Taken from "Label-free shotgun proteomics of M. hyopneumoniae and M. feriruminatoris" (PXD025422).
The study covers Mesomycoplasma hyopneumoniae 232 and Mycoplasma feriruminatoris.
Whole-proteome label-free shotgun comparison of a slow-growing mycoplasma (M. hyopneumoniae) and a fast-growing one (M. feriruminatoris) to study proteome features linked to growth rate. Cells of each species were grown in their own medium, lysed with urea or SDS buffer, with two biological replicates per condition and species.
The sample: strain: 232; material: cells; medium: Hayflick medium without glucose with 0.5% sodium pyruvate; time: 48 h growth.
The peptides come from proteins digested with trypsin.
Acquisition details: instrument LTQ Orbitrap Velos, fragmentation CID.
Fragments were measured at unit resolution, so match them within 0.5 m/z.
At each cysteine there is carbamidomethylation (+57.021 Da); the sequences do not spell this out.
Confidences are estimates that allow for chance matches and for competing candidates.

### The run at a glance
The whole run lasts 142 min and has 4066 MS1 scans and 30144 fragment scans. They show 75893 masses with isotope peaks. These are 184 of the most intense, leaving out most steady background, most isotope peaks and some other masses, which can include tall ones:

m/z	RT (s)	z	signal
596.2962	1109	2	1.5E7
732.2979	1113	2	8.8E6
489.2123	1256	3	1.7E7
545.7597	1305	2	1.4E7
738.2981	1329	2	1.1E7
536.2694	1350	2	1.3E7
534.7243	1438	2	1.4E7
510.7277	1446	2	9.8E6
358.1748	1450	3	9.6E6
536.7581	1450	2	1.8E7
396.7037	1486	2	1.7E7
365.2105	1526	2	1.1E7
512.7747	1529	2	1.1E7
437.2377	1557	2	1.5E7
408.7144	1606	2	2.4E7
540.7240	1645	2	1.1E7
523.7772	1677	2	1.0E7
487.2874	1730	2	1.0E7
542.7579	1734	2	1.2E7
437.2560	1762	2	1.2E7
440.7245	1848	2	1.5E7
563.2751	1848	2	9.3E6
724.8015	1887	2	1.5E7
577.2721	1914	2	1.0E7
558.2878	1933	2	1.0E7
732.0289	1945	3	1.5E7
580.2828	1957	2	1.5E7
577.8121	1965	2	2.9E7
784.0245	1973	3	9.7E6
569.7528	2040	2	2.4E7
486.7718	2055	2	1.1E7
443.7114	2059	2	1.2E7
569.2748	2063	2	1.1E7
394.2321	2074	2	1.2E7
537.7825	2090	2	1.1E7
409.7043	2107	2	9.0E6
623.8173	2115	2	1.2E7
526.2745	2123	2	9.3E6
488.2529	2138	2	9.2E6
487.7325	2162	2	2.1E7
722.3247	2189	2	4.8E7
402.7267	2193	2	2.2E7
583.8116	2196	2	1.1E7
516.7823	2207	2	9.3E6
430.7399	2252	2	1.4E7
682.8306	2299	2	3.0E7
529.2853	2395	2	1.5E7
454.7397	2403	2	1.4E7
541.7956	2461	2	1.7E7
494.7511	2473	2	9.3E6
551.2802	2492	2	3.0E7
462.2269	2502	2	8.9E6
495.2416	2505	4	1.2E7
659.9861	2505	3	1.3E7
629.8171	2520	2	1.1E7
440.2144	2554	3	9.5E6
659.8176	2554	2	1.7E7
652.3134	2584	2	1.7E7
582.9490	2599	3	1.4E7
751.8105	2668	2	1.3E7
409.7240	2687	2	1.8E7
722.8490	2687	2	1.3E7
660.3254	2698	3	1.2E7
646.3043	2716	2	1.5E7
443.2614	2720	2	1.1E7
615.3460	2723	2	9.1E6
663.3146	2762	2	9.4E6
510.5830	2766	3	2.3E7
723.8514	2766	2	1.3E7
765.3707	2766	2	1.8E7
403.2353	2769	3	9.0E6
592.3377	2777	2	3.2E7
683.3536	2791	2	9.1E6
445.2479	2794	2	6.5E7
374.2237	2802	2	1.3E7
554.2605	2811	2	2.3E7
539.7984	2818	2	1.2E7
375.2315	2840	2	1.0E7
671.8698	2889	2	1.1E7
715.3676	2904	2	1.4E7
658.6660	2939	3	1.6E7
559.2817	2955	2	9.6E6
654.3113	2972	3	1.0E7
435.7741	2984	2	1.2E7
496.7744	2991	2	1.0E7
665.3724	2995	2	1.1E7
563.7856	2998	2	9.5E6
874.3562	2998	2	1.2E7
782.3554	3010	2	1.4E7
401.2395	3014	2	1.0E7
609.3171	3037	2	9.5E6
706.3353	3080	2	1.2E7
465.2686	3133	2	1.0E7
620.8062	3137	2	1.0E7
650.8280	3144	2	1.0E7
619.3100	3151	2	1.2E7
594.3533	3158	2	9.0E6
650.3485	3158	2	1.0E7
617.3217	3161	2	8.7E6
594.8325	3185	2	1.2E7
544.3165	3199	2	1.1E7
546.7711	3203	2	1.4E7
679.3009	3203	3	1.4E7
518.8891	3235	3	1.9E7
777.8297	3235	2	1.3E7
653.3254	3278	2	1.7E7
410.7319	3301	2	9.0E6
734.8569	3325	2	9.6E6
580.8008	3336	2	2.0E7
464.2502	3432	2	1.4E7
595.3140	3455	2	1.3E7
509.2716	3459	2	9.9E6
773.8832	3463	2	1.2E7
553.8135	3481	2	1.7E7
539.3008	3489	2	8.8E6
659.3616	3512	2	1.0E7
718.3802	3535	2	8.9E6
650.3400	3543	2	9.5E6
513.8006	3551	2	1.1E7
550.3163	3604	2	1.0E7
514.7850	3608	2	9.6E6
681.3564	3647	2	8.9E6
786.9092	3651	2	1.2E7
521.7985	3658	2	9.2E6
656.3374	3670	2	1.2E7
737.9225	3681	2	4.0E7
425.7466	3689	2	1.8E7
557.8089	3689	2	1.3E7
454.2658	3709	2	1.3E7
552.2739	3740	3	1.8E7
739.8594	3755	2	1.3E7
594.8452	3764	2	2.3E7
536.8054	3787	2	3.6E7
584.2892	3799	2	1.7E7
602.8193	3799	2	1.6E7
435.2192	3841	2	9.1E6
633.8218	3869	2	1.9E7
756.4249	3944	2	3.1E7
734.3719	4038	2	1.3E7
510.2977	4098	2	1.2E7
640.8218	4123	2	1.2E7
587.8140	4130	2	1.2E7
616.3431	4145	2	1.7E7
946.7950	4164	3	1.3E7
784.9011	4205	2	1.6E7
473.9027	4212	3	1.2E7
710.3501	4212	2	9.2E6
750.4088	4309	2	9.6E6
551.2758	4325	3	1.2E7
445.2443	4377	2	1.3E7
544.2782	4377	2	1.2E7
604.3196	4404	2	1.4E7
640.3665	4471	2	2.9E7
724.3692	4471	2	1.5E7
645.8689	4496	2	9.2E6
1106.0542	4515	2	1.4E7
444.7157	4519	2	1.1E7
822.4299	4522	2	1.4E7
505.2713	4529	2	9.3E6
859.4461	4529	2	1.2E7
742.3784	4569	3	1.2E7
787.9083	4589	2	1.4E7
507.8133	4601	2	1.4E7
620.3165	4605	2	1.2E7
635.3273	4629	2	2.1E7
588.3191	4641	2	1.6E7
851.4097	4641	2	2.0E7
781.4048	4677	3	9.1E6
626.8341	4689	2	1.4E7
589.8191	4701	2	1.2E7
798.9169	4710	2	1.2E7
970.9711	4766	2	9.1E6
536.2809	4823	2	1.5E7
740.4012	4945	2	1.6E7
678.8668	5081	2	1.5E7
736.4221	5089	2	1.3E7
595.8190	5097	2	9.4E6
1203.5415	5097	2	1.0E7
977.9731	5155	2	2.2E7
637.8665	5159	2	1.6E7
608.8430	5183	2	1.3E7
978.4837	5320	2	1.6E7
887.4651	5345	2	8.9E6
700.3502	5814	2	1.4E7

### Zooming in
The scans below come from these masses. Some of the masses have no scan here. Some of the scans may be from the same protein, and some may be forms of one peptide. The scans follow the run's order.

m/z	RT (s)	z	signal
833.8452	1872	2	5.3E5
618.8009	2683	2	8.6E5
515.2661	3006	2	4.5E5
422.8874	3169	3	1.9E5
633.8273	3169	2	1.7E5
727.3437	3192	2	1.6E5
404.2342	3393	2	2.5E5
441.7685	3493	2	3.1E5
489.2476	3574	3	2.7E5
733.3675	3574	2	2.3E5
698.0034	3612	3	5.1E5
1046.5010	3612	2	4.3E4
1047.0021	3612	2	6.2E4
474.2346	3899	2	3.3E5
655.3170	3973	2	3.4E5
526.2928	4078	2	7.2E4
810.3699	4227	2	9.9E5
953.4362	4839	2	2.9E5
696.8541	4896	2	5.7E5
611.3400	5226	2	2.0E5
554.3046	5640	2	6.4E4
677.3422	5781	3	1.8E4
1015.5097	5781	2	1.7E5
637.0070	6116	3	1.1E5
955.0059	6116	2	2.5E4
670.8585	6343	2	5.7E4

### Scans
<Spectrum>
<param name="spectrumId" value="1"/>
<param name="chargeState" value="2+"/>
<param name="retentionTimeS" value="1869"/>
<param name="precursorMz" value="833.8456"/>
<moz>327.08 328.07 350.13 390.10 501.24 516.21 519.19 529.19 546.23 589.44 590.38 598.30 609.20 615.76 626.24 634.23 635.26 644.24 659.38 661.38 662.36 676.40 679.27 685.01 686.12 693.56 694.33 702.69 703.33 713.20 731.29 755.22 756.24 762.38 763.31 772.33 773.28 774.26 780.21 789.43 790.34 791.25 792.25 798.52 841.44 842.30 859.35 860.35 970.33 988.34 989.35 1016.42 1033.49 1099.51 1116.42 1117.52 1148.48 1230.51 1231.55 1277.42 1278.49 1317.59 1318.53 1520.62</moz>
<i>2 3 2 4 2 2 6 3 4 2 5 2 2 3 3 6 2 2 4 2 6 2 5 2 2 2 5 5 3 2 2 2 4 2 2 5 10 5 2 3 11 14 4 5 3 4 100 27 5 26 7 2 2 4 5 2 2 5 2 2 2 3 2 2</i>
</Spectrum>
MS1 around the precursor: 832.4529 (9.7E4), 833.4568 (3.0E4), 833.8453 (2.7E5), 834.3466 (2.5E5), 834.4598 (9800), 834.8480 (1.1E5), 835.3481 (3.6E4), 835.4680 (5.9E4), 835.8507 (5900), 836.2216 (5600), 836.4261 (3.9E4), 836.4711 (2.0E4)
Explained peaks: 390.10 [y3 +NEK]; 519.19 [y4 +E]; 634.23 [y5 +D]; 762.38 [y6 +Q]; 859.35 [y7 +P]; 988.34 [y8 +E]; 1116.42 [y9 +Q]; 1230.51 [y10 +N]; 615.76 [y10^2+]; 1317.59 [y11 +S]; 659.38 [y11^2+]; 350.13 [b3 +DFS]; 679.27 [b6 +SNQ]; 1033.49 [b9 +EPQ]; 1148.48 [b10 +D]; 1277.42 [b11 +E]; 1520.62 [b13 +NE]; 501.24 [y4-H2O]; 841.44 [y7-H2O]; 842.30 [y7-NH3]; 970.33 [y8-H2O]; 1099.51 [y9-NH3]; 790.34 [b7-H2O]; 791.25 [b7-NH3]; 635.26 [y5 M+1]; 792.25 [b7-NH3 M+1]; 860.35 [y7 M+1]; 989.35 [y8 M+1]; 1117.52 [y9 M+1]; 1231.55 [y10 M+1]; 1278.49 [b11 M+1]; 1318.53 [y11 M+1]
Top candidate: DFSSNQEPQDENEK
Conf.: 99%
Protein: Lipoprotein (mhp378, Q600S6, Mesomycoplasma hyopneumoniae)

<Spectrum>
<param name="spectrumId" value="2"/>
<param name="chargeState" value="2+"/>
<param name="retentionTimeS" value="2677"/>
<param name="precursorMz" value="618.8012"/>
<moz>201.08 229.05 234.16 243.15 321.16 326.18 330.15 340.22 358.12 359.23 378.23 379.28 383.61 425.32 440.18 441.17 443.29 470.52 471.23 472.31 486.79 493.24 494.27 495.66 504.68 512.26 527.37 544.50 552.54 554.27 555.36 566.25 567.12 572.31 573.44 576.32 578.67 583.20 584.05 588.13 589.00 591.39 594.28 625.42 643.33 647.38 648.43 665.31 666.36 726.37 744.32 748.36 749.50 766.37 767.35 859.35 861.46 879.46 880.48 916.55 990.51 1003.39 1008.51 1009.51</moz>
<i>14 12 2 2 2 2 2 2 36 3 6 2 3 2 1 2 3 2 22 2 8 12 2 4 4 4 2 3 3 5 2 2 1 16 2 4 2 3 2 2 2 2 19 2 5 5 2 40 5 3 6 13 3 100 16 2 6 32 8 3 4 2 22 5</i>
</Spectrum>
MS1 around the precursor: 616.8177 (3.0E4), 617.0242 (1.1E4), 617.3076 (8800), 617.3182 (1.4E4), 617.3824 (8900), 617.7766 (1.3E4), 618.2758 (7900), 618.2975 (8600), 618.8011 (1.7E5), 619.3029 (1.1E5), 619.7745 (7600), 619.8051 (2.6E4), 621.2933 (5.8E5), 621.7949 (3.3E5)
Explained peaks: 234.16 [y2 +SK]; 321.16 [y3 +S]; 378.23 [y4 +G]; 493.24 [y5 +D]; 594.28 [y6 +T]; 665.31 [y7 +A]; 766.37 [y8 +T]; 879.46 [y9 +I]; 1008.51 [y10 +E]; 229.05 [b2 +DL]; 358.12 [b3 +E]; 471.23 [b4 +I]; 572.31 [b5 +T]; 643.33 [b6 +A]; 744.32 [b7 +T]; 916.55 [b9 +DG]; 1003.39 [b10 +S]; 576.32 [y6-H2O]; 647.38 [y7-H2O]; 748.36 [y8-H2O]; 861.46 [y9-H2O]; 990.51 [y10-H2O]; 554.27 [b5-H2O]; 625.42 [b6-H2O]; 726.37 [b7-H2O]; 201.08 [a2]; 443.29 [a4]; 359.23 [b3 M+1]; 379.28 [y4 M+1]; 472.31 [b4 M+1]; 494.27 [y5 M+1]; 555.36 [b5-H2O M+1]; 573.44 [b5 M+1]; 648.43 [y7-H2O M+1]; 666.36 [y7 M+1]; 749.50 [y8-H2O M+1]; 767.35 [y8 M+1]; 880.48 [y9 M+1]; 1009.51 [y10 M+1]
Top candidate: DLEITATDGSSK
Conf.: 99%
Protein: Lipoprotein (mhp378, Q600S6, Mesomycoplasma hyopneumoniae)

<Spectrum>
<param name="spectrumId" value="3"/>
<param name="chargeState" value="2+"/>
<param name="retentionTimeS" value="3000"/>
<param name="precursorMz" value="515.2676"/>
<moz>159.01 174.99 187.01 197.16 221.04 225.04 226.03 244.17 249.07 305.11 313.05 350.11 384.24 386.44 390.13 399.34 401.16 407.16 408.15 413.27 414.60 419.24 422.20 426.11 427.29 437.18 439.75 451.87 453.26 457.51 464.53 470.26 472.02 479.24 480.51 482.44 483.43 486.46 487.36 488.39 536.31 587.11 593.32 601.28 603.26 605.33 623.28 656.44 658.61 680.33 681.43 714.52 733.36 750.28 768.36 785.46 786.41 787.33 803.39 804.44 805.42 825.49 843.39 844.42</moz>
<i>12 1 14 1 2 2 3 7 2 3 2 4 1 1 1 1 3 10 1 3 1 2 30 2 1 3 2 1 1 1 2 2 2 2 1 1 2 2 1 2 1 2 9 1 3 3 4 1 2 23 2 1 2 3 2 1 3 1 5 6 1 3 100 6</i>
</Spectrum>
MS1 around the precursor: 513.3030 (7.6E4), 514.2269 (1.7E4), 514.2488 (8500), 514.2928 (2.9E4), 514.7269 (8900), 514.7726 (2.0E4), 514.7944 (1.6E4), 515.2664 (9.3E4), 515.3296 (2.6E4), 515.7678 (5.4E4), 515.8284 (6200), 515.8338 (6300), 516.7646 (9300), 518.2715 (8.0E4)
Explained peaks: 244.17 [y2 +PK]; 407.16 [y3 +Y]; 593.32 [y5 +VS]; 680.33 [y6 +S]; 843.39 [y7 +Y]; 422.20 [y7^2+]; 187.01 [b2 +SV]; 350.11 [b3 +Y]; 437.18 [b4 +S]; 623.28 [b6 +VS]; 786.41 [b7 +Y]; 825.49 [y7-H2O]; 605.33 [b6-H2O]; 768.36 [b7-H2O]; 159.01 [a2]; 408.15 [y3 M+1]; 681.43 [y6 M+1]; 787.33 [b7 M+1]; 844.42 [y7 M+1]
Top candidate: SVYSVSYPK
Conf.: 99%
Protein: Lipoprotein (mhp378, Q600S6, Mesomycoplasma hyopneumoniae)

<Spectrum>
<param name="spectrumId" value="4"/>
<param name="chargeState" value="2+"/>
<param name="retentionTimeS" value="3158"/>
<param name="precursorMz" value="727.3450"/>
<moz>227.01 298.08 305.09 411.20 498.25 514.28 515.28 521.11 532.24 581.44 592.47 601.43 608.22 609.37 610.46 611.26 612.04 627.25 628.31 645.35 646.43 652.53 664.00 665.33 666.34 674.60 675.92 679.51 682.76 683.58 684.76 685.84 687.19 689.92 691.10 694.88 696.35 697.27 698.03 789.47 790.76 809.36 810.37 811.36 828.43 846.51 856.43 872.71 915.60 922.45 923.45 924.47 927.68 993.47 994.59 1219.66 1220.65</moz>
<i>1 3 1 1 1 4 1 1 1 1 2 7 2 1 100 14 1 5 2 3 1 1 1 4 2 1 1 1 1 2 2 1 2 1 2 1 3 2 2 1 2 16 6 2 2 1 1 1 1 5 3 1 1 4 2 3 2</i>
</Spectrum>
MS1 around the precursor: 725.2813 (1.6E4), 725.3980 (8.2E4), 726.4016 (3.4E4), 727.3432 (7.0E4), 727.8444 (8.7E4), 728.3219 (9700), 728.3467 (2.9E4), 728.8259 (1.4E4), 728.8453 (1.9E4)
Explained peaks: 608.22 [y6]; 665.33 [y7 +G]; 809.36 [y9 +SG]; 922.45 [y10 +L]; 993.47 [y11 +A]; 1219.66 [y13 +PE]; 610.46 [y13^2+]; 645.35 [b6]; 601.43 [y13-H2O^2+]; 514.28 [b5-H2O]; 627.25 [b6-H2O]; 515.28 [b5-H2O M+1]; 628.31 [b6-H2O M+1]; 646.43 [b6 M+1]; 666.34 [y7 M+1]; 810.37 [y9 M+1]; 923.45 [y10 M+1]; 994.59 [y11 M+1]; 1220.65 [y13 M+1]
Top candidate: SFPEALSGGSTDSAK
Conf.: 99%
Protein: Lipoprotein (mhp378, Q600S6, Mesomycoplasma hyopneumoniae)

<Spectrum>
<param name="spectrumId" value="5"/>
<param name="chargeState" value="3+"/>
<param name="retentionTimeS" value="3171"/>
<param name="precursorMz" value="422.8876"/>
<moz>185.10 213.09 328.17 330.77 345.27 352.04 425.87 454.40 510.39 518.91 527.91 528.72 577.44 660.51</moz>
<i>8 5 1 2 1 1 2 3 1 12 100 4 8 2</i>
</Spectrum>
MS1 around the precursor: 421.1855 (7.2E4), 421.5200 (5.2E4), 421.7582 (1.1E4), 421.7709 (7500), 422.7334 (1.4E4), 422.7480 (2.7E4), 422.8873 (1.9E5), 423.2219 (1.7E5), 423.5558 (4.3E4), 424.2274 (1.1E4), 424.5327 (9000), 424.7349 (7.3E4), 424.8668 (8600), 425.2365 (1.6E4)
Explained peaks: 425.87 [y8^2+]; 454.40 [y9^2+ +G]; 527.91 [y10^2+ +F]; 577.44 [y11^2+ +V]; 213.09 [b2 +LV]; 518.91 [y10-H2O^2+]; 185.10 [a2]
Top candidate: LVFGHTFSSSGK
Conf.: 90%
Protein: Lipoprotein (mhp378, Q600S6, Mesomycoplasma hyopneumoniae)

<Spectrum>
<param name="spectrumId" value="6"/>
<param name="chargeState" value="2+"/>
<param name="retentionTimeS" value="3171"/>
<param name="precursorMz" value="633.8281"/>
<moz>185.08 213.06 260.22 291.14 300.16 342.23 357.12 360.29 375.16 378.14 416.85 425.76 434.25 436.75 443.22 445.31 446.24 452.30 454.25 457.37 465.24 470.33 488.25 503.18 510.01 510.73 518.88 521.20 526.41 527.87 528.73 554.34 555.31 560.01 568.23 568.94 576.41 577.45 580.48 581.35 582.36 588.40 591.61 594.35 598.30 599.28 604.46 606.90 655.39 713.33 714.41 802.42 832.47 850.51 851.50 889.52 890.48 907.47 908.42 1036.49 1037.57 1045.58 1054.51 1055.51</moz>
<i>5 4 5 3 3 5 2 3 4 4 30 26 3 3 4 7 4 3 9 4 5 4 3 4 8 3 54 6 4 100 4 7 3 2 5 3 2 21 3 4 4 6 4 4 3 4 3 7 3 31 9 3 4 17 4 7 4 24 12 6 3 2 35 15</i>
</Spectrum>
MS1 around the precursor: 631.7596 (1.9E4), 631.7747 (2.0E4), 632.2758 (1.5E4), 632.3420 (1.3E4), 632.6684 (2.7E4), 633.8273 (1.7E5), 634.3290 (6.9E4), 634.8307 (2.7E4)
Same neutral mass as scan 5, in a different charge state and at about the same time. The peaks in common include that scan's y8^2+, y9^2+, y10^2+ and y11^2+.
Explained peaks: 291.14 [y3 +SGK]; 378.14 [y4 +S]; 465.24 [y5 +S]; 713.33 [y7 +TF]; 850.51 [y8 +H]; 425.76 [y8^2+]; 907.47 [y9 +G]; 454.25 [y9^2+]; 1054.51 [y10 +F]; 527.87 [y10^2+]; 577.45 [y11^2+ +V]; 360.29 [b3 +LVF]; 554.34 [b5 +GH]; 655.39 [b6 +T]; 802.42 [b7 +F]; 594.35 [y6-H2O]; 832.47 [y8-H2O]; 416.85 [y8-H2O^2+]; 1036.49 [y10-H2O]; 518.88 [y10-H2O^2+]; 342.23 [b3-H2O]; 1045.58 [b10-H2O]; 526.41 [a5]; 555.31 [b5 M+1]; 714.41 [y7 M+1]; 851.50 [y8 M+1]; 908.42 [y9 M+1]; 1055.51 [y10 M+1]
Top candidate: LVFGHTFSSSGK
Conf.: 99%
Protein: Lipoprotein (mhp378, Q600S6, Mesomycoplasma hyopneumoniae)

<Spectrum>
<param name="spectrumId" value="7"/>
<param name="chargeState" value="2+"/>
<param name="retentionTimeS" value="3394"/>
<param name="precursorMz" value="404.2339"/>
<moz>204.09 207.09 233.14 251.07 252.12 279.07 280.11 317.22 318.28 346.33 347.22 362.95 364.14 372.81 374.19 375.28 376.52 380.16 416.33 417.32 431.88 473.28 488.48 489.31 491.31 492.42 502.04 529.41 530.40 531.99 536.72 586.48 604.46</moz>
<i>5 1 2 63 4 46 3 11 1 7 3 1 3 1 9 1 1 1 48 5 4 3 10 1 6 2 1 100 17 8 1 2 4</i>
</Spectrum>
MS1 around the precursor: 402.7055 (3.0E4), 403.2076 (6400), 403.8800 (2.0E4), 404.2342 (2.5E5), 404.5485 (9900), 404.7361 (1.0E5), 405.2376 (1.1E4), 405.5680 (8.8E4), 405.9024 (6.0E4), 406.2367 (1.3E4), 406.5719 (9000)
Explained peaks: 204.09 [y2 +GK]; 317.22 [y3 +L]; 416.33 [y4 +V]; 529.41 [y5 +I]; 279.07 [b2 +DY]; 491.31 [b4 +IV]; 604.46 [b5 +L]; 374.19 [b3-H2O]; 473.28 [b4-H2O]; 586.48 [b5-H2O]; 251.07 [a2]; 364.14 [a3]; 375.28 [b3-H2O M+1]; 417.32 [y4 M+1]; 492.42 [b4 M+1]; 530.40 [y5 M+1]
Top candidate: DYIVLGK
Conf.: 99%
Protein: Lipoprotein (mhp378, Q600S6, Mesomycoplasma hyopneumoniae)

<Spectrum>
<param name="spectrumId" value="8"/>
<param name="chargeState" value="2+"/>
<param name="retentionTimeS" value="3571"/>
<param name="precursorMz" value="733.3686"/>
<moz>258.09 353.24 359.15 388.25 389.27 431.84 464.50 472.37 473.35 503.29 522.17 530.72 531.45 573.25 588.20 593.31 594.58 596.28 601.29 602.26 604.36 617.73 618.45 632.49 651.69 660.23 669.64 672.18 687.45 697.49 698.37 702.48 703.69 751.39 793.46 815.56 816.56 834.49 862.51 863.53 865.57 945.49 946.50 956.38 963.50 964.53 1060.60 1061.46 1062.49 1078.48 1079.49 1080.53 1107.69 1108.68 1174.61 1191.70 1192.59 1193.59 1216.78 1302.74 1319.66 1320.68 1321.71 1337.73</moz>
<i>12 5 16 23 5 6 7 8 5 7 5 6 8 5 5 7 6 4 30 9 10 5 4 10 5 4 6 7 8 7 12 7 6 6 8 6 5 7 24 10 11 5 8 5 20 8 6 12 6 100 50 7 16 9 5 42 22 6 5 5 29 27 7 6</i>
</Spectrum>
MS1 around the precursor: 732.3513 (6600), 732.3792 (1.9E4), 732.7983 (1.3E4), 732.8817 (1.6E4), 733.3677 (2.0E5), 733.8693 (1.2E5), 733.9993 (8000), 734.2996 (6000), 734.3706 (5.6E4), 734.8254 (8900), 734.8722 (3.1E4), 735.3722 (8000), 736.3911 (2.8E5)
Explained peaks: 388.25 [y3 +LQK]; 503.29 [y4 +D]; 604.36 [y5 +T]; 751.39 [y6 +F]; 865.57 [y7 +N]; 1107.69 [y9 +LE]; 359.15 [b3 +RSD]; 472.37 [b4 +L]; 601.29 [b5 +E]; 862.51 [b7 +NF]; 963.50 [b8 +T]; 1078.48 [b9 +D]; 1191.70 [b10 +L]; 1319.66 [b11 +Q]; 258.09 [y2-NH3]; 697.49 [b6-H2O]; 698.37 [b6-NH3]; 945.49 [b8-H2O]; 946.50 [b8-NH3]; 1060.60 [b9-H2O]; 1061.46 [b9-NH3]; 1174.61 [b10-NH3]; 1302.74 [b11-NH3]; 573.25 [a5]; 687.45 [a6]; 834.49 [a7]; 389.27 [y3 M+1]; 602.26 [b5 M+1]; 863.53 [b7 M+1]; 964.53 [b8 M+1]; 1062.49 [b9-NH3 M+1]; 1079.49 [b9 M+1]; 1108.68 [y9 M+1]; 1192.59 [b10 M+1]; 1320.68 [b11 M+1]
Top candidate: RSDLENFTDLQK
Conf.: 99%
Protein: Lipoprotein (mhp378, Q600S6, Mesomycoplasma hyopneumoniae)

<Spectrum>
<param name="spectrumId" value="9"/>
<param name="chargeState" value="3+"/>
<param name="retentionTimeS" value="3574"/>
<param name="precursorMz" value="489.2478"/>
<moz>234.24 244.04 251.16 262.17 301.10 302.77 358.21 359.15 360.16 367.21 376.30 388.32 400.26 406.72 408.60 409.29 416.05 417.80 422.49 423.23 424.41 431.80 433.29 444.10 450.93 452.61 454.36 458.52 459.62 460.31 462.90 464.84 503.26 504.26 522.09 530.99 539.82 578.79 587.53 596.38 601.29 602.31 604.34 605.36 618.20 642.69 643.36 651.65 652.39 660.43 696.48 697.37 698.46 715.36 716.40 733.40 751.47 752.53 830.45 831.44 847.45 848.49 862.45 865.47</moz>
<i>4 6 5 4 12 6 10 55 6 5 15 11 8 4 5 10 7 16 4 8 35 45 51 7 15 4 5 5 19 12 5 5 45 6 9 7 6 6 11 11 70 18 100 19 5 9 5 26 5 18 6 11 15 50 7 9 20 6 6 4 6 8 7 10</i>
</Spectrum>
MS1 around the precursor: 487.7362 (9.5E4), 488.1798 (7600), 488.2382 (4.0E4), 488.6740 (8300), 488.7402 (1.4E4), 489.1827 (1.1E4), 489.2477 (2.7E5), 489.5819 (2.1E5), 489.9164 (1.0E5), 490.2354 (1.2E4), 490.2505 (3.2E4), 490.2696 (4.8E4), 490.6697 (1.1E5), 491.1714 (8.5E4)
The same neutral mass as scan 8, in a different charge state and at about the same time. Shared peaks include scan 8's b3, b5, b7, y3, y4, y5, y6 and y7.
Explained peaks: 388.32 [y3 +LQK]; 503.26 [y4 +D]; 604.34 [y5 +T]; 751.47 [y6 +F]; 376.30 [y6^2+]; 865.47 [y7 +N]; 433.29 [y7^2+]; 359.15 [b3 +RSD]; 601.29 [b5 +LE]; 301.10 [b5^2+]; 715.36 [b6 +N]; 358.21 [b6^2+]; 862.45 [b7 +F]; 431.80 [b7^2+]; 539.82 [b9^2+ +TD]; 596.38 [b10^2+ +L]; 660.43 [b11^2+ +Q]; 733.40 [y6-H2O]; 847.45 [y7-H2O]; 424.41 [y7-H2O^2+]; 697.37 [b6-H2O]; 587.53 [b10-H2O^2+]; 360.16 [b3 M+1]; 504.26 [y4 M+1]; 602.31 [b5 M+1]; 605.36 [y5 M+1]; 716.40 [b6 M+1]; 752.53 [y6 M+1]
Top candidate: RSDLENFTDLQK
Conf.: 99%
Protein: Lipoprotein (mhp378, Q600S6, Mesomycoplasma hyopneumoniae)

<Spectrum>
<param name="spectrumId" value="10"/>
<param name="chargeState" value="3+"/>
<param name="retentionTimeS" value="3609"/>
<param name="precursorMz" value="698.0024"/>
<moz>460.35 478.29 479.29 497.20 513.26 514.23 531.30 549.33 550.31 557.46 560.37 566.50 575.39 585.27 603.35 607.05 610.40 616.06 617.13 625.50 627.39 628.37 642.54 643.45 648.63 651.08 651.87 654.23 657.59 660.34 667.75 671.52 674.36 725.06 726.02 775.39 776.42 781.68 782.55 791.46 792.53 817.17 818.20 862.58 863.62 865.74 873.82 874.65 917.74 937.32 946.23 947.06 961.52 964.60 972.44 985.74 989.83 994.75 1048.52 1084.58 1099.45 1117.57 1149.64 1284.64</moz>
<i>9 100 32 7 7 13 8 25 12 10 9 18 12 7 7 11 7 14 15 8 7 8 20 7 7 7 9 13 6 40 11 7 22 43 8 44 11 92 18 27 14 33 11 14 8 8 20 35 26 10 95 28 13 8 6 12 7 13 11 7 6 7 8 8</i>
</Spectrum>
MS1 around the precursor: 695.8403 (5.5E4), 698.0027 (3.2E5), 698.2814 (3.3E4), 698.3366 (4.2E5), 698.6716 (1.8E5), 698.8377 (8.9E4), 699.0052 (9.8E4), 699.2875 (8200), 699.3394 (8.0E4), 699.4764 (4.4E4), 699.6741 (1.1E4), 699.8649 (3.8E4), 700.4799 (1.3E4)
Explained peaks: 478.29 [y4]; 549.33 [y5 +A]; 791.46 [y7 +LE]; 862.58 [y8 +A]; 610.40 [y11^2+ +DEL]; 667.75 [y12^2+ +D]; 725.06 [y13^2+ +N]; 781.68 [y14^2+ +L]; 817.17 [y15^2+ +A]; 873.82 [y16^2+ +N]; 917.74 [y17^2+ +S]; 946.23 [y18^2+ +G]; 1117.57 [b11]; 616.06 [b12^2+ +L]; 513.26 [b6-H2O]; 514.23 [b6-NH3]; 627.39 [b7-NH3]; 1099.45 [b11-H2O]; 642.54 [b13-H2O^2+]; 964.60 [b19-H2O^2+]; 460.35 [y4-H2O or b5]; 660.34 [y19^3+ or y6-H2O]; 479.29 [y4 M+1]; 550.31 [y5 M+1]; 792.53 [y7 M+1]; 863.62 [y8 M+1]
Top candidate: NSGSNALNDDELALEAPPHK
Conf.: 99%
Protein: Lipoprotein (mhp378, Q600S6, Mesomycoplasma hyopneumoniae)

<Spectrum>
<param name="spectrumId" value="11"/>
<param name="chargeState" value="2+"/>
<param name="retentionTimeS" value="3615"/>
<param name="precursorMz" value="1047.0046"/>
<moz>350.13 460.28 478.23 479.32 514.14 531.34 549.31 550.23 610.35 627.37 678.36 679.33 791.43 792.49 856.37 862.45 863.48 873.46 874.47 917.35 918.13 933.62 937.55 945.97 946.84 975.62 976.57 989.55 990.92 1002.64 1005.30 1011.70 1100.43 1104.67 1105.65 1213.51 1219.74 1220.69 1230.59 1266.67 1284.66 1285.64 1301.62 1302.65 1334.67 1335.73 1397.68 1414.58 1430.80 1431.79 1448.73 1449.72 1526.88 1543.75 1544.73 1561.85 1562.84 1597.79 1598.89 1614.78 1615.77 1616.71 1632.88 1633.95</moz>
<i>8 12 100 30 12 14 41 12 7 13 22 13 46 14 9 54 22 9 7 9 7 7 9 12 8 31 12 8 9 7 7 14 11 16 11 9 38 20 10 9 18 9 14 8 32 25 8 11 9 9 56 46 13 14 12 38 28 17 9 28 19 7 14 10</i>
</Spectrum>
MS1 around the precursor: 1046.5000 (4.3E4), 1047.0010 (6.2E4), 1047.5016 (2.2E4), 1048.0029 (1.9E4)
Explained peaks: 478.23 [y4]; 549.31 [y5 +A]; 678.36 [y6 +E]; 791.43 [y7 +L]; 862.45 [y8 +A]; 975.62 [y9 +L]; 1104.67 [y10 +E]; 1219.74 [y11 +D]; 610.35 [y11^2+]; 1334.67 [y12 +D]; 1448.73 [y13 +N]; 1561.85 [y14 +L]; 1632.88 [y15 +A]; 945.97 [y18^2+ +GSN]; 989.55 [y19^2+ +S]; 873.46 [b9]; 1230.59 [b12 +DEL]; 1301.62 [b13 +A]; 1414.58 [b14 +L]; 1543.75 [b15 +E]; 1614.78 [b16 +A]; 1430.80 [y13-H2O]; 514.14 [b6-NH3]; 627.37 [b7-NH3]; 856.37 [b9-NH3]; 1100.43 [b11-NH3]; 1213.51 [b12-NH3]; 1284.66 [b13-NH3]; 1397.68 [b14-NH3]; 1597.79 [b16-NH3]; 460.28 [b5 or y4-H2O]; 531.34 [b6 or y5-H2O]; 479.32 [y4 M+1]; 550.23 [y5 M+1]; 679.33 [y6 M+1]; 792.49 [y7 M+1]; 863.48 [y8 M+1]; 976.57 [y9 M+1]; 1105.65 [y10 M+1]; 1220.69 [y11 M+1]; 1285.64 [b13-NH3 M+1]; 1302.65 [b13 M+1]; 1335.73 [y12 M+1]; 1431.79 [y13-H2O M+1]; 1449.72 [y13 M+1]; 1544.73 [b15 M+1]; 1562.84 [y14 M+1]; 1598.89 [b16-NH3 M+1]; 1615.77 [b16 M+1]; 1633.95 [y15 M+1]
Top candidate: NSGSNALNDDELALEAPPHK at M+1
Conf.: 99%
Protein: Lipoprotein (mhp378, Q600S6, Mesomycoplasma hyopneumoniae)

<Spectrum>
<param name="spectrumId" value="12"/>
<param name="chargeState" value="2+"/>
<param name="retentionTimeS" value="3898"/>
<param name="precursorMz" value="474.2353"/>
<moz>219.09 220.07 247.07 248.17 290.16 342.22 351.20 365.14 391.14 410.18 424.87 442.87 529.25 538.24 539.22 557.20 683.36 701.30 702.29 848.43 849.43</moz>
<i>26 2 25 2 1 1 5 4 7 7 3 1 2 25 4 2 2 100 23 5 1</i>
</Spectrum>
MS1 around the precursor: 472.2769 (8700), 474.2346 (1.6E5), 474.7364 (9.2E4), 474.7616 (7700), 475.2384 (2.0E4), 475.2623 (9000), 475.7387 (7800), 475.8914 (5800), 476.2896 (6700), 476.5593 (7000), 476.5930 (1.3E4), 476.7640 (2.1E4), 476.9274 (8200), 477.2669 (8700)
Explained peaks: 290.16 [y2 +DR]; 391.14 [y3 +T]; 538.24 [y4 +F]; 701.30 [y5 +Y]; 351.20 [y5^2+]; 848.43 [y6 +F]; 424.87 [y6^2+]; 247.07 [b2 +VF]; 410.18 [b3 +Y]; 557.20 [b4 +F]; 219.09 [a2]; 702.29 [y5 M+1]; 849.43 [y6 M+1]
Top candidate: VFYFTDR
Conf.: 99%
Protein: Lipoprotein (mhp378, Q600S6, Mesomycoplasma hyopneumoniae)

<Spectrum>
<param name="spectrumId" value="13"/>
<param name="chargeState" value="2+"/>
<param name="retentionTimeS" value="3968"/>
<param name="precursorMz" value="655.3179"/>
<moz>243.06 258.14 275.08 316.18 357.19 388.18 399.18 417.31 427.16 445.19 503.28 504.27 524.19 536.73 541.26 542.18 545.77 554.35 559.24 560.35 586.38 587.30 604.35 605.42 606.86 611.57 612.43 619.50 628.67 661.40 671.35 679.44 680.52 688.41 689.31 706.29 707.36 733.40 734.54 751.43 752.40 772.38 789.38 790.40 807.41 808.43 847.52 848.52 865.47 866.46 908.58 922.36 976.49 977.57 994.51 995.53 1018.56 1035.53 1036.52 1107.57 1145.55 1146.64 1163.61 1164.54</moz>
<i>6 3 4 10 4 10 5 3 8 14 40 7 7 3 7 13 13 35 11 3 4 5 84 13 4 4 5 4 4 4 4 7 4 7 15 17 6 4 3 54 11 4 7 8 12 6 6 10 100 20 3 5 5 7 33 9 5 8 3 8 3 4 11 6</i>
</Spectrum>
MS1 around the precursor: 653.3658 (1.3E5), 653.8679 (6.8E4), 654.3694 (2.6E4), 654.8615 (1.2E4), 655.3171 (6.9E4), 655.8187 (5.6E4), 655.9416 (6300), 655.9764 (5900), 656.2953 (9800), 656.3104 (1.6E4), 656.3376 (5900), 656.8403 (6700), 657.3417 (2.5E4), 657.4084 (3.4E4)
Compared with scan 9, this peptide measures about 156.10 Da lighter. The peaks in common include that scan's y3, y4, y5, y6 and y7. Moved by the same mass: that scan's b5 to 445.19 (b4 here), b6 to 559.24 (b5 here), b7 to 706.29 (b6 here).
Explained peaks: 275.08 [y2 +QK]; 388.18 [y3 +L]; 503.28 [y4 +D]; 604.35 [y5 +T]; 751.43 [y6 +F]; 865.47 [y7 +N]; 994.51 [y8 +E]; 1107.57 [y9 +L]; 554.35 [y9^2+]; 316.18 [b3 +SDL]; 445.19 [b4 +E]; 559.24 [b5 +N]; 706.29 [b6 +F]; 807.41 [b7 +T]; 922.36 [b8 +D]; 1035.53 [b9 +L]; 1163.61 [b10 +Q]; 258.14 [y2-NH3]; 586.38 [y5-H2O]; 587.30 [y5-NH3]; 733.40 [y6-H2O]; 847.52 [y7-H2O]; 848.52 [y7-NH3]; 976.49 [y8-H2O]; 977.57 [y8-NH3]; 427.16 [b4-H2O]; 541.26 [b5-H2O]; 542.18 [b5-NH3]; 688.41 [b6-H2O]; 689.31 [b6-NH3]; 789.38 [b7-H2O]; 790.40 [b7-NH3]; 1145.55 [b10-H2O]; 417.31 [a4]; 504.27 [y4 M+1]; 560.35 [b5 M+1]; 605.42 [y5 M+1]; 707.36 [b6 M+1]; 752.40 [y6 M+1]; 808.43 [b7 M+1]; 866.46 [y7 M+1]; 995.53 [y8 M+1]; 1036.52 [b9 M+1]; 1164.54 [b10 M+1]
Top candidate: SDLENFTDLQK
Conf.: 99%
Protein: Lipoprotein (mhp378, Q600S6, Mesomycoplasma hyopneumoniae)

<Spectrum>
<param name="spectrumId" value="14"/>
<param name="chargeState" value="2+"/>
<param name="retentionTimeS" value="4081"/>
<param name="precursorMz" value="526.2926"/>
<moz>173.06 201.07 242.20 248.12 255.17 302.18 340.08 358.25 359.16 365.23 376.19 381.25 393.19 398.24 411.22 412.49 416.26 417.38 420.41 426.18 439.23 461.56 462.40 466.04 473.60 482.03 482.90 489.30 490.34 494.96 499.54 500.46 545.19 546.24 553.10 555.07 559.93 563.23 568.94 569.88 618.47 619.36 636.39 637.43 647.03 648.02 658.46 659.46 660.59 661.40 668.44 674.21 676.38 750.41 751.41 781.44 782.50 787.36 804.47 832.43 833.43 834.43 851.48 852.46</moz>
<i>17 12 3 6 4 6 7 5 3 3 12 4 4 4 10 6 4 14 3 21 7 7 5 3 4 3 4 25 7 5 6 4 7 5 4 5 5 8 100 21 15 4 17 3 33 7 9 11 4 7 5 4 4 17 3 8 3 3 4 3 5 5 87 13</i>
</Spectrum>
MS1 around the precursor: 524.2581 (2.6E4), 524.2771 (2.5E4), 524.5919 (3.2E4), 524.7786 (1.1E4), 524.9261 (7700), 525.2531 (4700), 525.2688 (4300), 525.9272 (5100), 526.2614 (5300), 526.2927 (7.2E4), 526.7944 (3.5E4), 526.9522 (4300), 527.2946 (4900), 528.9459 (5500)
Explained peaks: 248.12 [y2 +TK]; 376.19 [y3 +Q]; 489.30 [y4 +L]; 636.39 [y5 +F]; 750.41 [y6 +N]; 851.48 [y7 +T]; 426.18 [y7^2+]; 201.07 [b2 +SI]; 302.18 [b3 +T]; 416.26 [b4 +N]; 563.23 [b5 +F]; 676.38 [b6 +L]; 804.47 [b7 +Q]; 358.25 [y3-H2O]; 833.43 [y7-H2O]; 417.38 [y7-H2O^2+]; 398.24 [b4-H2O]; 545.19 [b5-H2O]; 658.46 [b6-H2O]; 787.36 [b7-NH3]; 173.06 [a2]; 490.34 [y4 M+1]; 637.43 [y5 M+1]; 751.41 [y6 M+1]; 852.46 [y7 M+1]
Top candidate: SITNFLQTK
Conf.: 99%
Protein: Lipoprotein (mhp378, Q600S6, Mesomycoplasma hyopneumoniae)

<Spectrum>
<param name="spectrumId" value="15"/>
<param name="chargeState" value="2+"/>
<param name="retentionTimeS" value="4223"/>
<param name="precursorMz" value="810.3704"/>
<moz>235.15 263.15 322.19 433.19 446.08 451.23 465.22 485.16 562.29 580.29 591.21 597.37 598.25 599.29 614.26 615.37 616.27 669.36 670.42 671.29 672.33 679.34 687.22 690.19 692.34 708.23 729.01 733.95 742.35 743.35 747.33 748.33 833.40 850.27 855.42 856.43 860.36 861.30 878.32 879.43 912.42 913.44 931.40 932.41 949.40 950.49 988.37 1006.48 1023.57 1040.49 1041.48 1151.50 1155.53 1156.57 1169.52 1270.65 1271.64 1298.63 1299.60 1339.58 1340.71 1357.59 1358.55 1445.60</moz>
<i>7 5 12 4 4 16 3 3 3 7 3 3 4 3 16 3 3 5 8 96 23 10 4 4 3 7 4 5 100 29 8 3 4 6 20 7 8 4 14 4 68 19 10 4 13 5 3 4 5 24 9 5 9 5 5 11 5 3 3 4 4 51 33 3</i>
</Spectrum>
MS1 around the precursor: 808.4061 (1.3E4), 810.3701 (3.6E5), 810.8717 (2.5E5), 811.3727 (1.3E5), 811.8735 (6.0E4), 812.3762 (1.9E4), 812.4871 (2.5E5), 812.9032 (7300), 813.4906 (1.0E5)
Explained peaks: 451.23 [y3 +EFR]; 614.26 [y4 +Y]; 671.29 [y5 +G]; 742.35 [y6 +A]; 855.42 [y7 +L]; 912.42 [y8 +G]; 1040.49 [y9 +Q]; 1155.53 [y10 +D]; 1270.65 [y11 +D]; 1357.59 [y12 +S]; 679.34 [y12^2+]; 729.01 [y13^2+ +V]; 263.15 [b2 +YV]; 465.22 [b4 +SD]; 580.29 [b5 +D]; 708.23 [b6 +Q]; 878.32 [b8 +GL]; 949.40 [b9 +A]; 1006.48 [b10 +G]; 1169.52 [b11 +Y]; 1298.63 [b12 +E]; 1445.60 [b13 +F]; 433.19 [y3-H2O]; 1023.57 [y9-NH3]; 1339.58 [y12-H2O]; 670.42 [y12-H2O^2+]; 562.29 [b5-H2O]; 690.19 [b6-H2O]; 747.33 [b7-H2O]; 860.36 [b8-H2O]; 931.40 [b9-H2O]; 988.37 [b10-H2O]; 1151.50 [b11-H2O]; 235.15 [a2]; 322.19 [y2 or a3]; 615.37 [y4 M+1]; 672.33 [y5 M+1]; 743.35 [y6 M+1]; 856.43 [y7 M+1]; 879.43 [b8 M+1]; 913.44 [y8 M+1]; 950.49 [b9 M+1]; 1041.48 [y9 M+1]; 1156.57 [y10 M+1]; 1271.64 [y11 M+1]; 1340.71 [y12-H2O M+1]; 1358.55 [y12 M+1]
Top candidate: YVSDDQGLAGYEFR
Conf.: 99%
Protein: Lipoprotein (mhp378, Q600S6, Mesomycoplasma hyopneumoniae)

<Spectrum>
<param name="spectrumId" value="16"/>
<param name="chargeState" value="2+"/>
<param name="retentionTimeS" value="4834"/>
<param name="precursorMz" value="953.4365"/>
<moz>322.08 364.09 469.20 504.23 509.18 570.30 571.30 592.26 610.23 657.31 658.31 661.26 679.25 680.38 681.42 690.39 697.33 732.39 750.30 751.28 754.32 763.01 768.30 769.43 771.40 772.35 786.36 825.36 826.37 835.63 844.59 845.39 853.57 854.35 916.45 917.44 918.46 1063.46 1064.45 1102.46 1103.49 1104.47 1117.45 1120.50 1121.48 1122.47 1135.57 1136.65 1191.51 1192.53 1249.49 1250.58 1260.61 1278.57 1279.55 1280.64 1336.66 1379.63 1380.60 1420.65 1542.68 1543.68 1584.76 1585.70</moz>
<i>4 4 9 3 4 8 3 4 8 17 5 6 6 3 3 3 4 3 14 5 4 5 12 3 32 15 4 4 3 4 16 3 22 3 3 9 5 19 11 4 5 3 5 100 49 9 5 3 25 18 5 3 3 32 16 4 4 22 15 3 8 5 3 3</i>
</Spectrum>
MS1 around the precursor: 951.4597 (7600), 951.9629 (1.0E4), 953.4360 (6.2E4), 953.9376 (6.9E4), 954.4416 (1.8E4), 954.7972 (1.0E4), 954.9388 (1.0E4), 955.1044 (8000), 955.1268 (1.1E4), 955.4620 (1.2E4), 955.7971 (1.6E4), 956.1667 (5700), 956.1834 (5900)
Explained peaks: 322.08 [y2 +FR]; 469.20 [y3 +F]; 570.30 [y4 +T]; 657.31 [y5 +S]; 771.40 [y6 +N]; 1063.46 [y8 +EY]; 1120.50 [y9 +G]; 1191.51 [y10 +A]; 1278.57 [y11 +S]; 1379.63 [y12 +T]; 690.39 [y12^2+]; 1542.68 [y13 +Y]; 853.57 [y14^2+ +Y]; 364.09 [b3 +SIY]; 786.36 [b7]; 1135.57 [b10 +GEY]; 1249.49 [b11 +N]; 1336.66 [b12 +S]; 1584.76 [b14 +TF]; 754.32 [y6-NH3]; 916.45 [y7-H2O]; 917.44 [y7-NH3]; 1102.46 [y9-H2O]; 1103.49 [y9-NH3]; 1260.61 [y11-H2O]; 844.59 [y14-H2O^2+]; 509.18 [b4-H2O]; 610.23 [b5-H2O]; 697.33 [b6-H2O]; 768.30 [b7-H2O]; 825.36 [b8-H2O]; 1117.45 [b10-H2O]; 1420.65 [b13-NH3]; 571.30 [y4 M+1]; 658.31 [y5 M+1]; 769.43 [b7-H2O M+1]; 772.35 [y6 M+1]; 918.46 [y7-NH3 M+1]; 1064.45 [y8 M+1]; 1104.47 [y9-NH3 M+1]; 1121.48 [y9 M+1]; 1136.65 [b10 M+1]; 1192.53 [y10 M+1]; 1250.58 [b11 M+1]; 1279.55 [y11 M+1]; 1380.60 [y12 M+1]; 1543.68 [y13 M+1]; 1585.70 [b14 M+1]
Top candidate: SIYYTSAGEYNSTFFR
Conf.: 99%
Protein: Lipoprotein (mhp378, Q600S6, Mesomycoplasma hyopneumoniae)

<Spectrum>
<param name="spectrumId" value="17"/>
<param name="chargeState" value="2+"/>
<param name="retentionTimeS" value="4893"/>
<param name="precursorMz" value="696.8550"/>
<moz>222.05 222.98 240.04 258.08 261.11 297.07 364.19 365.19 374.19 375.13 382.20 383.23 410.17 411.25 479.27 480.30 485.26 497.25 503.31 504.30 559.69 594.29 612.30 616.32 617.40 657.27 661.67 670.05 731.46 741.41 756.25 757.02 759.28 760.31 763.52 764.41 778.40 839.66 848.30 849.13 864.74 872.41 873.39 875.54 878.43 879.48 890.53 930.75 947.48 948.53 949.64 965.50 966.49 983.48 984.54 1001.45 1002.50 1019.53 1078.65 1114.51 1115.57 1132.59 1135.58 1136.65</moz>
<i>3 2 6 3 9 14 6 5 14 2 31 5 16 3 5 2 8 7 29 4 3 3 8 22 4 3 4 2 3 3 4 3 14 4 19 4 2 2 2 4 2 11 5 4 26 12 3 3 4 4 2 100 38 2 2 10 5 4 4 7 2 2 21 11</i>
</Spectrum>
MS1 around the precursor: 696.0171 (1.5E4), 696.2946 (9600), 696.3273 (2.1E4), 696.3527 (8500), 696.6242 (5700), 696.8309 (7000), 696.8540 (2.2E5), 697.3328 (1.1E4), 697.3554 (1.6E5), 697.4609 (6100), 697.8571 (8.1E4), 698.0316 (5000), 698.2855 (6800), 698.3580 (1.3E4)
Explained peaks: 261.11 [y2 +NK]; 374.19 [y3 +I]; 503.31 [y4 +E]; 616.32 [y5 +L]; 763.52 [y6 +F]; 382.20 [y6^2+]; 878.43 [y7 +D]; 965.50 [y8 +S]; 1078.65 [y9 +I]; 1135.58 [y10 +G]; 258.08 [b2 +EQ]; 890.53 [b8]; 1019.53 [b9 +E]; 1132.59 [b10 +I]; 485.26 [y4-H2O]; 947.48 [y8-H2O]; 240.04 [b2-H2O]; 297.07 [b3-H2O]; 410.17 [b4-H2O]; 497.25 [b5-H2O]; 612.30 [b6-H2O]; 759.28 [b7-H2O]; 872.41 [b8-H2O]; 1001.45 [b9-H2O]; 1114.51 [b10-H2O]; 375.13 [y3 M+1]; 504.30 [y4 M+1]; 617.40 [y5 M+1]; 764.41 [y6 M+1]; 879.48 [y7 M+1]; 966.49 [y8 M+1]; 1136.65 [y10 M+1]
Top candidate: EQGISDFLEINK
Conf.: 99%
Protein: Lipoprotein (mhp378, Q600S6, Mesomycoplasma hyopneumoniae)

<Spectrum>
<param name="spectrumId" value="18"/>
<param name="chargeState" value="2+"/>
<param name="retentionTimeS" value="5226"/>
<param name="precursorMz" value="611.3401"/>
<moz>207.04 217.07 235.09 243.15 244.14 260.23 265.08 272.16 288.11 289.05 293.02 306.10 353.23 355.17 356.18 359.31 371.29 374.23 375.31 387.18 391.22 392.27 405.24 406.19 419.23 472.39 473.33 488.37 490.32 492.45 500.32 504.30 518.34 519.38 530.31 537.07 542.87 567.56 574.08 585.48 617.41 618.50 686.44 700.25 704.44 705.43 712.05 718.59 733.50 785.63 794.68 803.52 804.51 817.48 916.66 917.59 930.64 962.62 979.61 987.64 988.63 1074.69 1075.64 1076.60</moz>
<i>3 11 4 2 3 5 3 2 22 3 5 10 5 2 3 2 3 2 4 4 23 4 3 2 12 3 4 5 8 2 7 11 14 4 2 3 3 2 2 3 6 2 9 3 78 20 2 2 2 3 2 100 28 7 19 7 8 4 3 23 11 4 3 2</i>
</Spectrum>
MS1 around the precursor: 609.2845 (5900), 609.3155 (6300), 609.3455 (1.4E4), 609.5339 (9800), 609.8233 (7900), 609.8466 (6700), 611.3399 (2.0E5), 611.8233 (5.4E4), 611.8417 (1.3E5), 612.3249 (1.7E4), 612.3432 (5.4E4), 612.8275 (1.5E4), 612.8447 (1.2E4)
Explained peaks: 260.23 [y2 +LK]; 375.31 [y3 +D]; 504.30 [y4 +E]; 617.41 [y5 +L]; 704.44 [y6 +S]; 803.52 [y7 +V]; 916.66 [y8 +I]; 987.64 [y9 +A]; 1074.69 [y10 +S]; 235.09 [b2 +FS]; 306.10 [b3 +A]; 419.23 [b4 +I]; 518.34 [b5 +V]; 718.59 [b7 +SL]; 962.62 [b9 +ED]; 1075.64 [b10 +L]; 243.15 [y2-NH3]; 686.44 [y6-H2O]; 217.07 [b2-H2O]; 288.11 [b3-H2O]; 500.32 [b5-H2O]; 391.22 [a4]; 490.32 [a5]; 519.38 [b5 M+1]; 618.50 [y5 M+1]; 705.43 [y6 M+1]; 804.51 [y7 M+1]; 917.59 [y8 M+1]; 988.63 [y9 M+1]; 1076.60 [b10 M+1]
Top candidate: FSAIVSLEDLK
Conf.: 99%
Protein: Lipoprotein (mhp378, Q600S6, Mesomycoplasma hyopneumoniae)

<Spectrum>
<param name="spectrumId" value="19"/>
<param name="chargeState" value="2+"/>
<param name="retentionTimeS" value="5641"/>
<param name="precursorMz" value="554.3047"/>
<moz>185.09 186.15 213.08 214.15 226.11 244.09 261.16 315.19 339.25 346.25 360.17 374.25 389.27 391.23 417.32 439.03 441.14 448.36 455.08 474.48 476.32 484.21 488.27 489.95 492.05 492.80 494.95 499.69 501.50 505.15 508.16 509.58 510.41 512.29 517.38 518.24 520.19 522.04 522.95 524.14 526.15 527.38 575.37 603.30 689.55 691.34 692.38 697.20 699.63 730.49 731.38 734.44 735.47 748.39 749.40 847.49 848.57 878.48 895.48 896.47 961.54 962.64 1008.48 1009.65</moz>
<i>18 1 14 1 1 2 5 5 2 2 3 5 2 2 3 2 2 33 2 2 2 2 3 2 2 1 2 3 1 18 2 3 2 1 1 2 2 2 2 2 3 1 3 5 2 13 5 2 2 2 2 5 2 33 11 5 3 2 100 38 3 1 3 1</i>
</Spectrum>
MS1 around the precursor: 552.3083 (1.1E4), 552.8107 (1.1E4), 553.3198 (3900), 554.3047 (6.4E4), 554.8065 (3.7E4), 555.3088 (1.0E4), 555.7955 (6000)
Explained peaks: 261.16 [y2 +NK]; 374.25 [y3 +I]; 691.34 [y5 +WM]; 346.25 [y5^2+]; 748.39 [y6 +G]; 895.48 [y7 +F]; 448.36 [y7^2+]; 1008.48 [y8 +L]; 213.08 [b2 +VL]; 360.17 [b3 +F]; 417.32 [b4 +G]; 603.30 [b5 +W]; 734.44 [b6 +M]; 847.49 [b7 +I]; 961.54 [b8 +N]; 488.27 [y4-NH3]; 731.38 [y6-NH3]; 185.09 [a2]; 389.27 [a4]; 575.37 [a5]; 505.15 [y4 or y8^2+]; 692.38 [y5 M+1]; 735.47 [b6 M+1]; 749.40 [y6 M+1]; 848.57 [b7 M+1]; 896.47 [y7 M+1]; 962.64 [b8 M+1]; 1009.65 [y8 M+1]
Top candidate: VLFGWMINK
Conf.: 99%
Protein: Lipoprotein (mhp378, Q600S6, Mesomycoplasma hyopneumoniae)

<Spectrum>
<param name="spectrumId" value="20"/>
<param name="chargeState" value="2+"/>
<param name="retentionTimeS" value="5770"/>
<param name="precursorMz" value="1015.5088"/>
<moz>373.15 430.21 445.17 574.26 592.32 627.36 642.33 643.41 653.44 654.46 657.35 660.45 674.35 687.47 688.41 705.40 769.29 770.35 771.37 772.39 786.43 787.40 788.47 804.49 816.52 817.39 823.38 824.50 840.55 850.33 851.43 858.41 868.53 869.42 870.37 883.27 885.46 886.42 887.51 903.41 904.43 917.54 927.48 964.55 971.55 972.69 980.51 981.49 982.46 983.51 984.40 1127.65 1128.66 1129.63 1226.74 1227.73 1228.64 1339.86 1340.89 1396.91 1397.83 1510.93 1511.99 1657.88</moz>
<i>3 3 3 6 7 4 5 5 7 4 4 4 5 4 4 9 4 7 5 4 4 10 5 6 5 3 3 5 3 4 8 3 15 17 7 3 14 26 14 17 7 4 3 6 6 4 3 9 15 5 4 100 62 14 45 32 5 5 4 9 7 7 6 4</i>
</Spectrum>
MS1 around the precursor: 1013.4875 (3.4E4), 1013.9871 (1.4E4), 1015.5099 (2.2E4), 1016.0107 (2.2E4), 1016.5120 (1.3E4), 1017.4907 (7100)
Explained peaks: 653.44 [y5]; 816.52 [y6 +Y]; 917.54 [y7 +T]; 1127.65 [y9 +IP]; 1226.74 [y10 +V]; 1339.86 [y11 +L]; 1396.91 [y12 +G]; 1510.93 [y13 +N]; 1657.88 [y14 +F]; 373.15 [b3 +NEE]; 804.49 [b7]; 903.41 [b8 +V]; 674.35 [b6-NH3]; 786.43 [b7-H2O]; 787.40 [b7-NH3]; 885.46 [b8-H2O]; 886.42 [b8-NH3]; 788.47 [b7-NH3 M+1]; 817.39 [y6 M+1]; 887.51 [b8-NH3 M+1]; 904.43 [b8 M+1]; 1128.66 [y9 M+1]; 1227.73 [y10 M+1]; 1340.89 [y11 M+1]; 1397.83 [y12 M+1]; 1511.99 [y13 M+1]
Top candidate: NEEFNGLVIPTYTELYK
Conf.: 90%
Lower-ranked matches: NEEFNGLVPITYTELYK (5%)
Protein: Lipoprotein (mhp378, Q600S6, Mesomycoplasma hyopneumoniae)

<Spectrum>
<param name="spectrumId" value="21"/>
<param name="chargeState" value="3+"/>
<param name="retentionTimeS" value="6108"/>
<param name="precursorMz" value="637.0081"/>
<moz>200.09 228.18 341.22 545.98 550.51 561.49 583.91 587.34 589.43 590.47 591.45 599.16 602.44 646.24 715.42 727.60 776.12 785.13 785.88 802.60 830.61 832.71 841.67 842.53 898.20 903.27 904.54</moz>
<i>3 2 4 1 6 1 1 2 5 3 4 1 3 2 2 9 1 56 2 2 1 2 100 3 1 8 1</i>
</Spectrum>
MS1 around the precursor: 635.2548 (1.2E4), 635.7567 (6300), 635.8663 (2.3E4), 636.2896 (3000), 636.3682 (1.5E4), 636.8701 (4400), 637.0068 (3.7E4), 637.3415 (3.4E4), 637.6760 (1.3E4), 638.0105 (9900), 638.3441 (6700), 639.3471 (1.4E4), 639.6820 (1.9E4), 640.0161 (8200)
Explained peaks: 587.34 [y5]; 727.60 [y12^2+]; 785.13 [y13^2+ +D]; 841.67 [y14^2+ +I]; 228.18 [b2 +NL]; 341.22 [b3 +I]; 602.44 [b5-NH3]; 200.09 [a2]
Top candidate: NLIDYISFIDKPDSIR
Conf.: 99%
Protein: Lipoprotein (mhp378, Q600S6, Mesomycoplasma hyopneumoniae)

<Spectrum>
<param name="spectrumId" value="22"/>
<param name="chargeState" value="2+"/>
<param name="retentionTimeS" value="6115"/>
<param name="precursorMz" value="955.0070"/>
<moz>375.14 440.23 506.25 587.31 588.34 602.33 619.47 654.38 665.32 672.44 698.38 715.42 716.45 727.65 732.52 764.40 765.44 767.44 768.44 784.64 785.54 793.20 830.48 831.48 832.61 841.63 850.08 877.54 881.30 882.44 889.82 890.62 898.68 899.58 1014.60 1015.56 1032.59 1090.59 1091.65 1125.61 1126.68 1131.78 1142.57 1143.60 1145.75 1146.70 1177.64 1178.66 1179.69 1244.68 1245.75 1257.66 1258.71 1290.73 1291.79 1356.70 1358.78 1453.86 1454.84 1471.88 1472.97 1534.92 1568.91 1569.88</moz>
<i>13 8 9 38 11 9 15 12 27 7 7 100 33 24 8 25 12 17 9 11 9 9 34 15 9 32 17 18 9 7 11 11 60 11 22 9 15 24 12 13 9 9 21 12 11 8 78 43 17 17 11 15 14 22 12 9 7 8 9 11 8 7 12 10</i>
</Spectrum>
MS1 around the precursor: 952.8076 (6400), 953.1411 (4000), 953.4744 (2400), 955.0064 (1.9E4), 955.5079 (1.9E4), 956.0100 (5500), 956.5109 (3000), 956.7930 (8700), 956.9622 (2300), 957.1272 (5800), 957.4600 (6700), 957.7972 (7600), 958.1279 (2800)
The same neutral mass as scan 21, at another charge and at about the same time. The peaks in common include that scan's y5, y12^2+ and y14^2+.
Explained peaks: 375.14 [y3 +SIR]; 587.31 [y5 +PD]; 715.42 [y6 +K]; 830.48 [y7 +D]; 1090.59 [y9 +FI]; 1177.64 [y10 +S]; 1290.73 [y11 +I]; 1453.86 [y12 +Y]; 727.65 [y12^2+]; 1568.91 [y13 +D]; 841.63 [y14^2+ +I]; 619.47 [b5]; 732.52 [b6 +I]; 1534.92 [b13]; 698.38 [y6-NH3]; 602.33 [b5-NH3]; 588.34 [y5 M+1]; 716.45 [y6 M+1]; 831.48 [y7 M+1]; 1091.65 [y9 M+1]; 1178.66 [y10 M+1]; 1291.79 [y11 M+1]; 1569.88 [y13 M+1]
Top candidate: NLIDYISFIDKPDSIR
Conf.: 99%
Protein: Lipoprotein (mhp378, Q600S6, Mesomycoplasma hyopneumoniae)

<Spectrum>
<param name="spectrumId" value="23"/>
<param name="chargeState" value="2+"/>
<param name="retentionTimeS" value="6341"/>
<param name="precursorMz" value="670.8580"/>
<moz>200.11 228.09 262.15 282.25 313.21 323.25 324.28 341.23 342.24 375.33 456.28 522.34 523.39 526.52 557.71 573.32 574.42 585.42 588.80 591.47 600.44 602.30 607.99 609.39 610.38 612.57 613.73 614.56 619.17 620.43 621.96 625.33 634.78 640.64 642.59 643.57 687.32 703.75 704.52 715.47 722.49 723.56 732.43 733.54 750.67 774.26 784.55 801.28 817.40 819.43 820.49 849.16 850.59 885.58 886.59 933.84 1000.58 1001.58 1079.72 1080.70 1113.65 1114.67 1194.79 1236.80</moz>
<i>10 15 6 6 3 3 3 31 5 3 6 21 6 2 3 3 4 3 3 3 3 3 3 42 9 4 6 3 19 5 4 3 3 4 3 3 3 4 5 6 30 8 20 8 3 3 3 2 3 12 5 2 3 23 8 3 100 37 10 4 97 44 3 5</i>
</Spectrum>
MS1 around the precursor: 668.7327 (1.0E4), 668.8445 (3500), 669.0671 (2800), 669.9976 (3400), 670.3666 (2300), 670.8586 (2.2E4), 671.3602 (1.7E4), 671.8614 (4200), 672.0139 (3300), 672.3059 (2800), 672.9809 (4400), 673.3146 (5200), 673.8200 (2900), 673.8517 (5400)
Against scan 22, the neutral mass is about 568.30 Da lighter. Shared peaks include scan 22's b5 and b6. Shifted by that mass: that scan's y7 to 262.15 (y2 here), y9 to 522.34 (y4 here), y10 to 609.39 (y5 here), y11 to 722.49 (y6 here), y12 to 885.58 (y7 here).
Explained peaks: 262.15 [y2 +DK]; 375.33 [y3 +I]; 522.34 [y4 +F]; 609.39 [y5 +S]; 722.49 [y6 +I]; 885.58 [y7 +Y]; 1000.58 [y8 +D]; 1113.65 [y9 +I]; 228.09 [b2 +NL]; 341.23 [b3 +I]; 456.28 [b4 +D]; 619.17 [b5 +Y]; 732.43 [b6 +I]; 819.43 [b7 +S]; 1079.72 [b9 +FI]; 323.25 [b3-H2O]; 324.28 [b3-NH3]; 602.30 [b5-NH3]; 715.47 [b6-NH3]; 200.11 [a2]; 313.21 [a3]; 523.39 [y4 M+1]; 610.38 [y5 M+1]; 723.56 [y6 M+1]; 733.54 [b6 M+1]; 820.49 [b7 M+1]; 886.59 [y7 M+1]; 1001.58 [y8 M+1]; 1080.70 [b9 M+1]; 1114.67 [y9 M+1]
Top candidate: NLIDYISFIDK
Conf.: 99%
Protein: Lipoprotein (mhp378, Q600S6, Mesomycoplasma hyopneumoniae)

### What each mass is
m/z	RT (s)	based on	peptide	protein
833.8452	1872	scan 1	DFSSNQEPQDENEK	mhp378
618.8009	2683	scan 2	DLEITATDGSSK	mhp378
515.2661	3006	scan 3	SVYSVSYPK	mhp378
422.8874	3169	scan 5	LVFGHTFSSSGK	mhp378
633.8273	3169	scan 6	LVFGHTFSSSGK	mhp378
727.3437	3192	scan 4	SFPEALSGGSTDSAK	mhp378
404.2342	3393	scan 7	DYIVLGK	mhp378
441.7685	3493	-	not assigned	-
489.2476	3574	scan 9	RSDLENFTDLQK	mhp378
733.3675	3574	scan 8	RSDLENFTDLQK	mhp378
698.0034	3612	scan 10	NSGSNALNDDELALEAPPHK	mhp378
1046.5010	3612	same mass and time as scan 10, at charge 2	NSGSNALNDDELALEAPPHK	mhp378
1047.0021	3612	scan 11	NSGSNALNDDELALEAPPHK at M+1	mhp378
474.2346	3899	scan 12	VFYFTDR	mhp378
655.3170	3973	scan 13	SDLENFTDLQK	mhp378
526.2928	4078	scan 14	SITNFLQTK	mhp378
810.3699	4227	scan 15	YVSDDQGLAGYEFR	mhp378
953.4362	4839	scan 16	SIYYTSAGEYNSTFFR	mhp378
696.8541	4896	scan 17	EQGISDFLEINK	mhp378
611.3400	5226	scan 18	FSAIVSLEDLK	mhp378
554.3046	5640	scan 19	VLFGWMINK	mhp378
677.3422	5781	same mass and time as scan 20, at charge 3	NEEFNGLVIPTYTELYK	mhp378
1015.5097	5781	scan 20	NEEFNGLVIPTYTELYK	mhp378
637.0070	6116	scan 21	NLIDYISFIDKPDSIR	mhp378
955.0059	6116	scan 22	NLIDYISFIDKPDSIR	mhp378
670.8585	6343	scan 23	NLIDYISFIDK	mhp378

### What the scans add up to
- Scans 1, 2, 3, 4, 5, 6, 7, 8, 9, 10, 11, 12, 13, 14, 15, 16, 17, 18, 19, 20, 21, 22 and 23: 19 peptides of Lipoprotein (mhp378, Q600S6, Mesomycoplasma hyopneumoniae). These scans cover residues 56-67, 107-115, 146-159, 167-178, 205-213, 256-281, 289-303, 339-354, 373-388, 426-445, 450-461, 484-490, 501-507 and 513-549 of its 708 residues.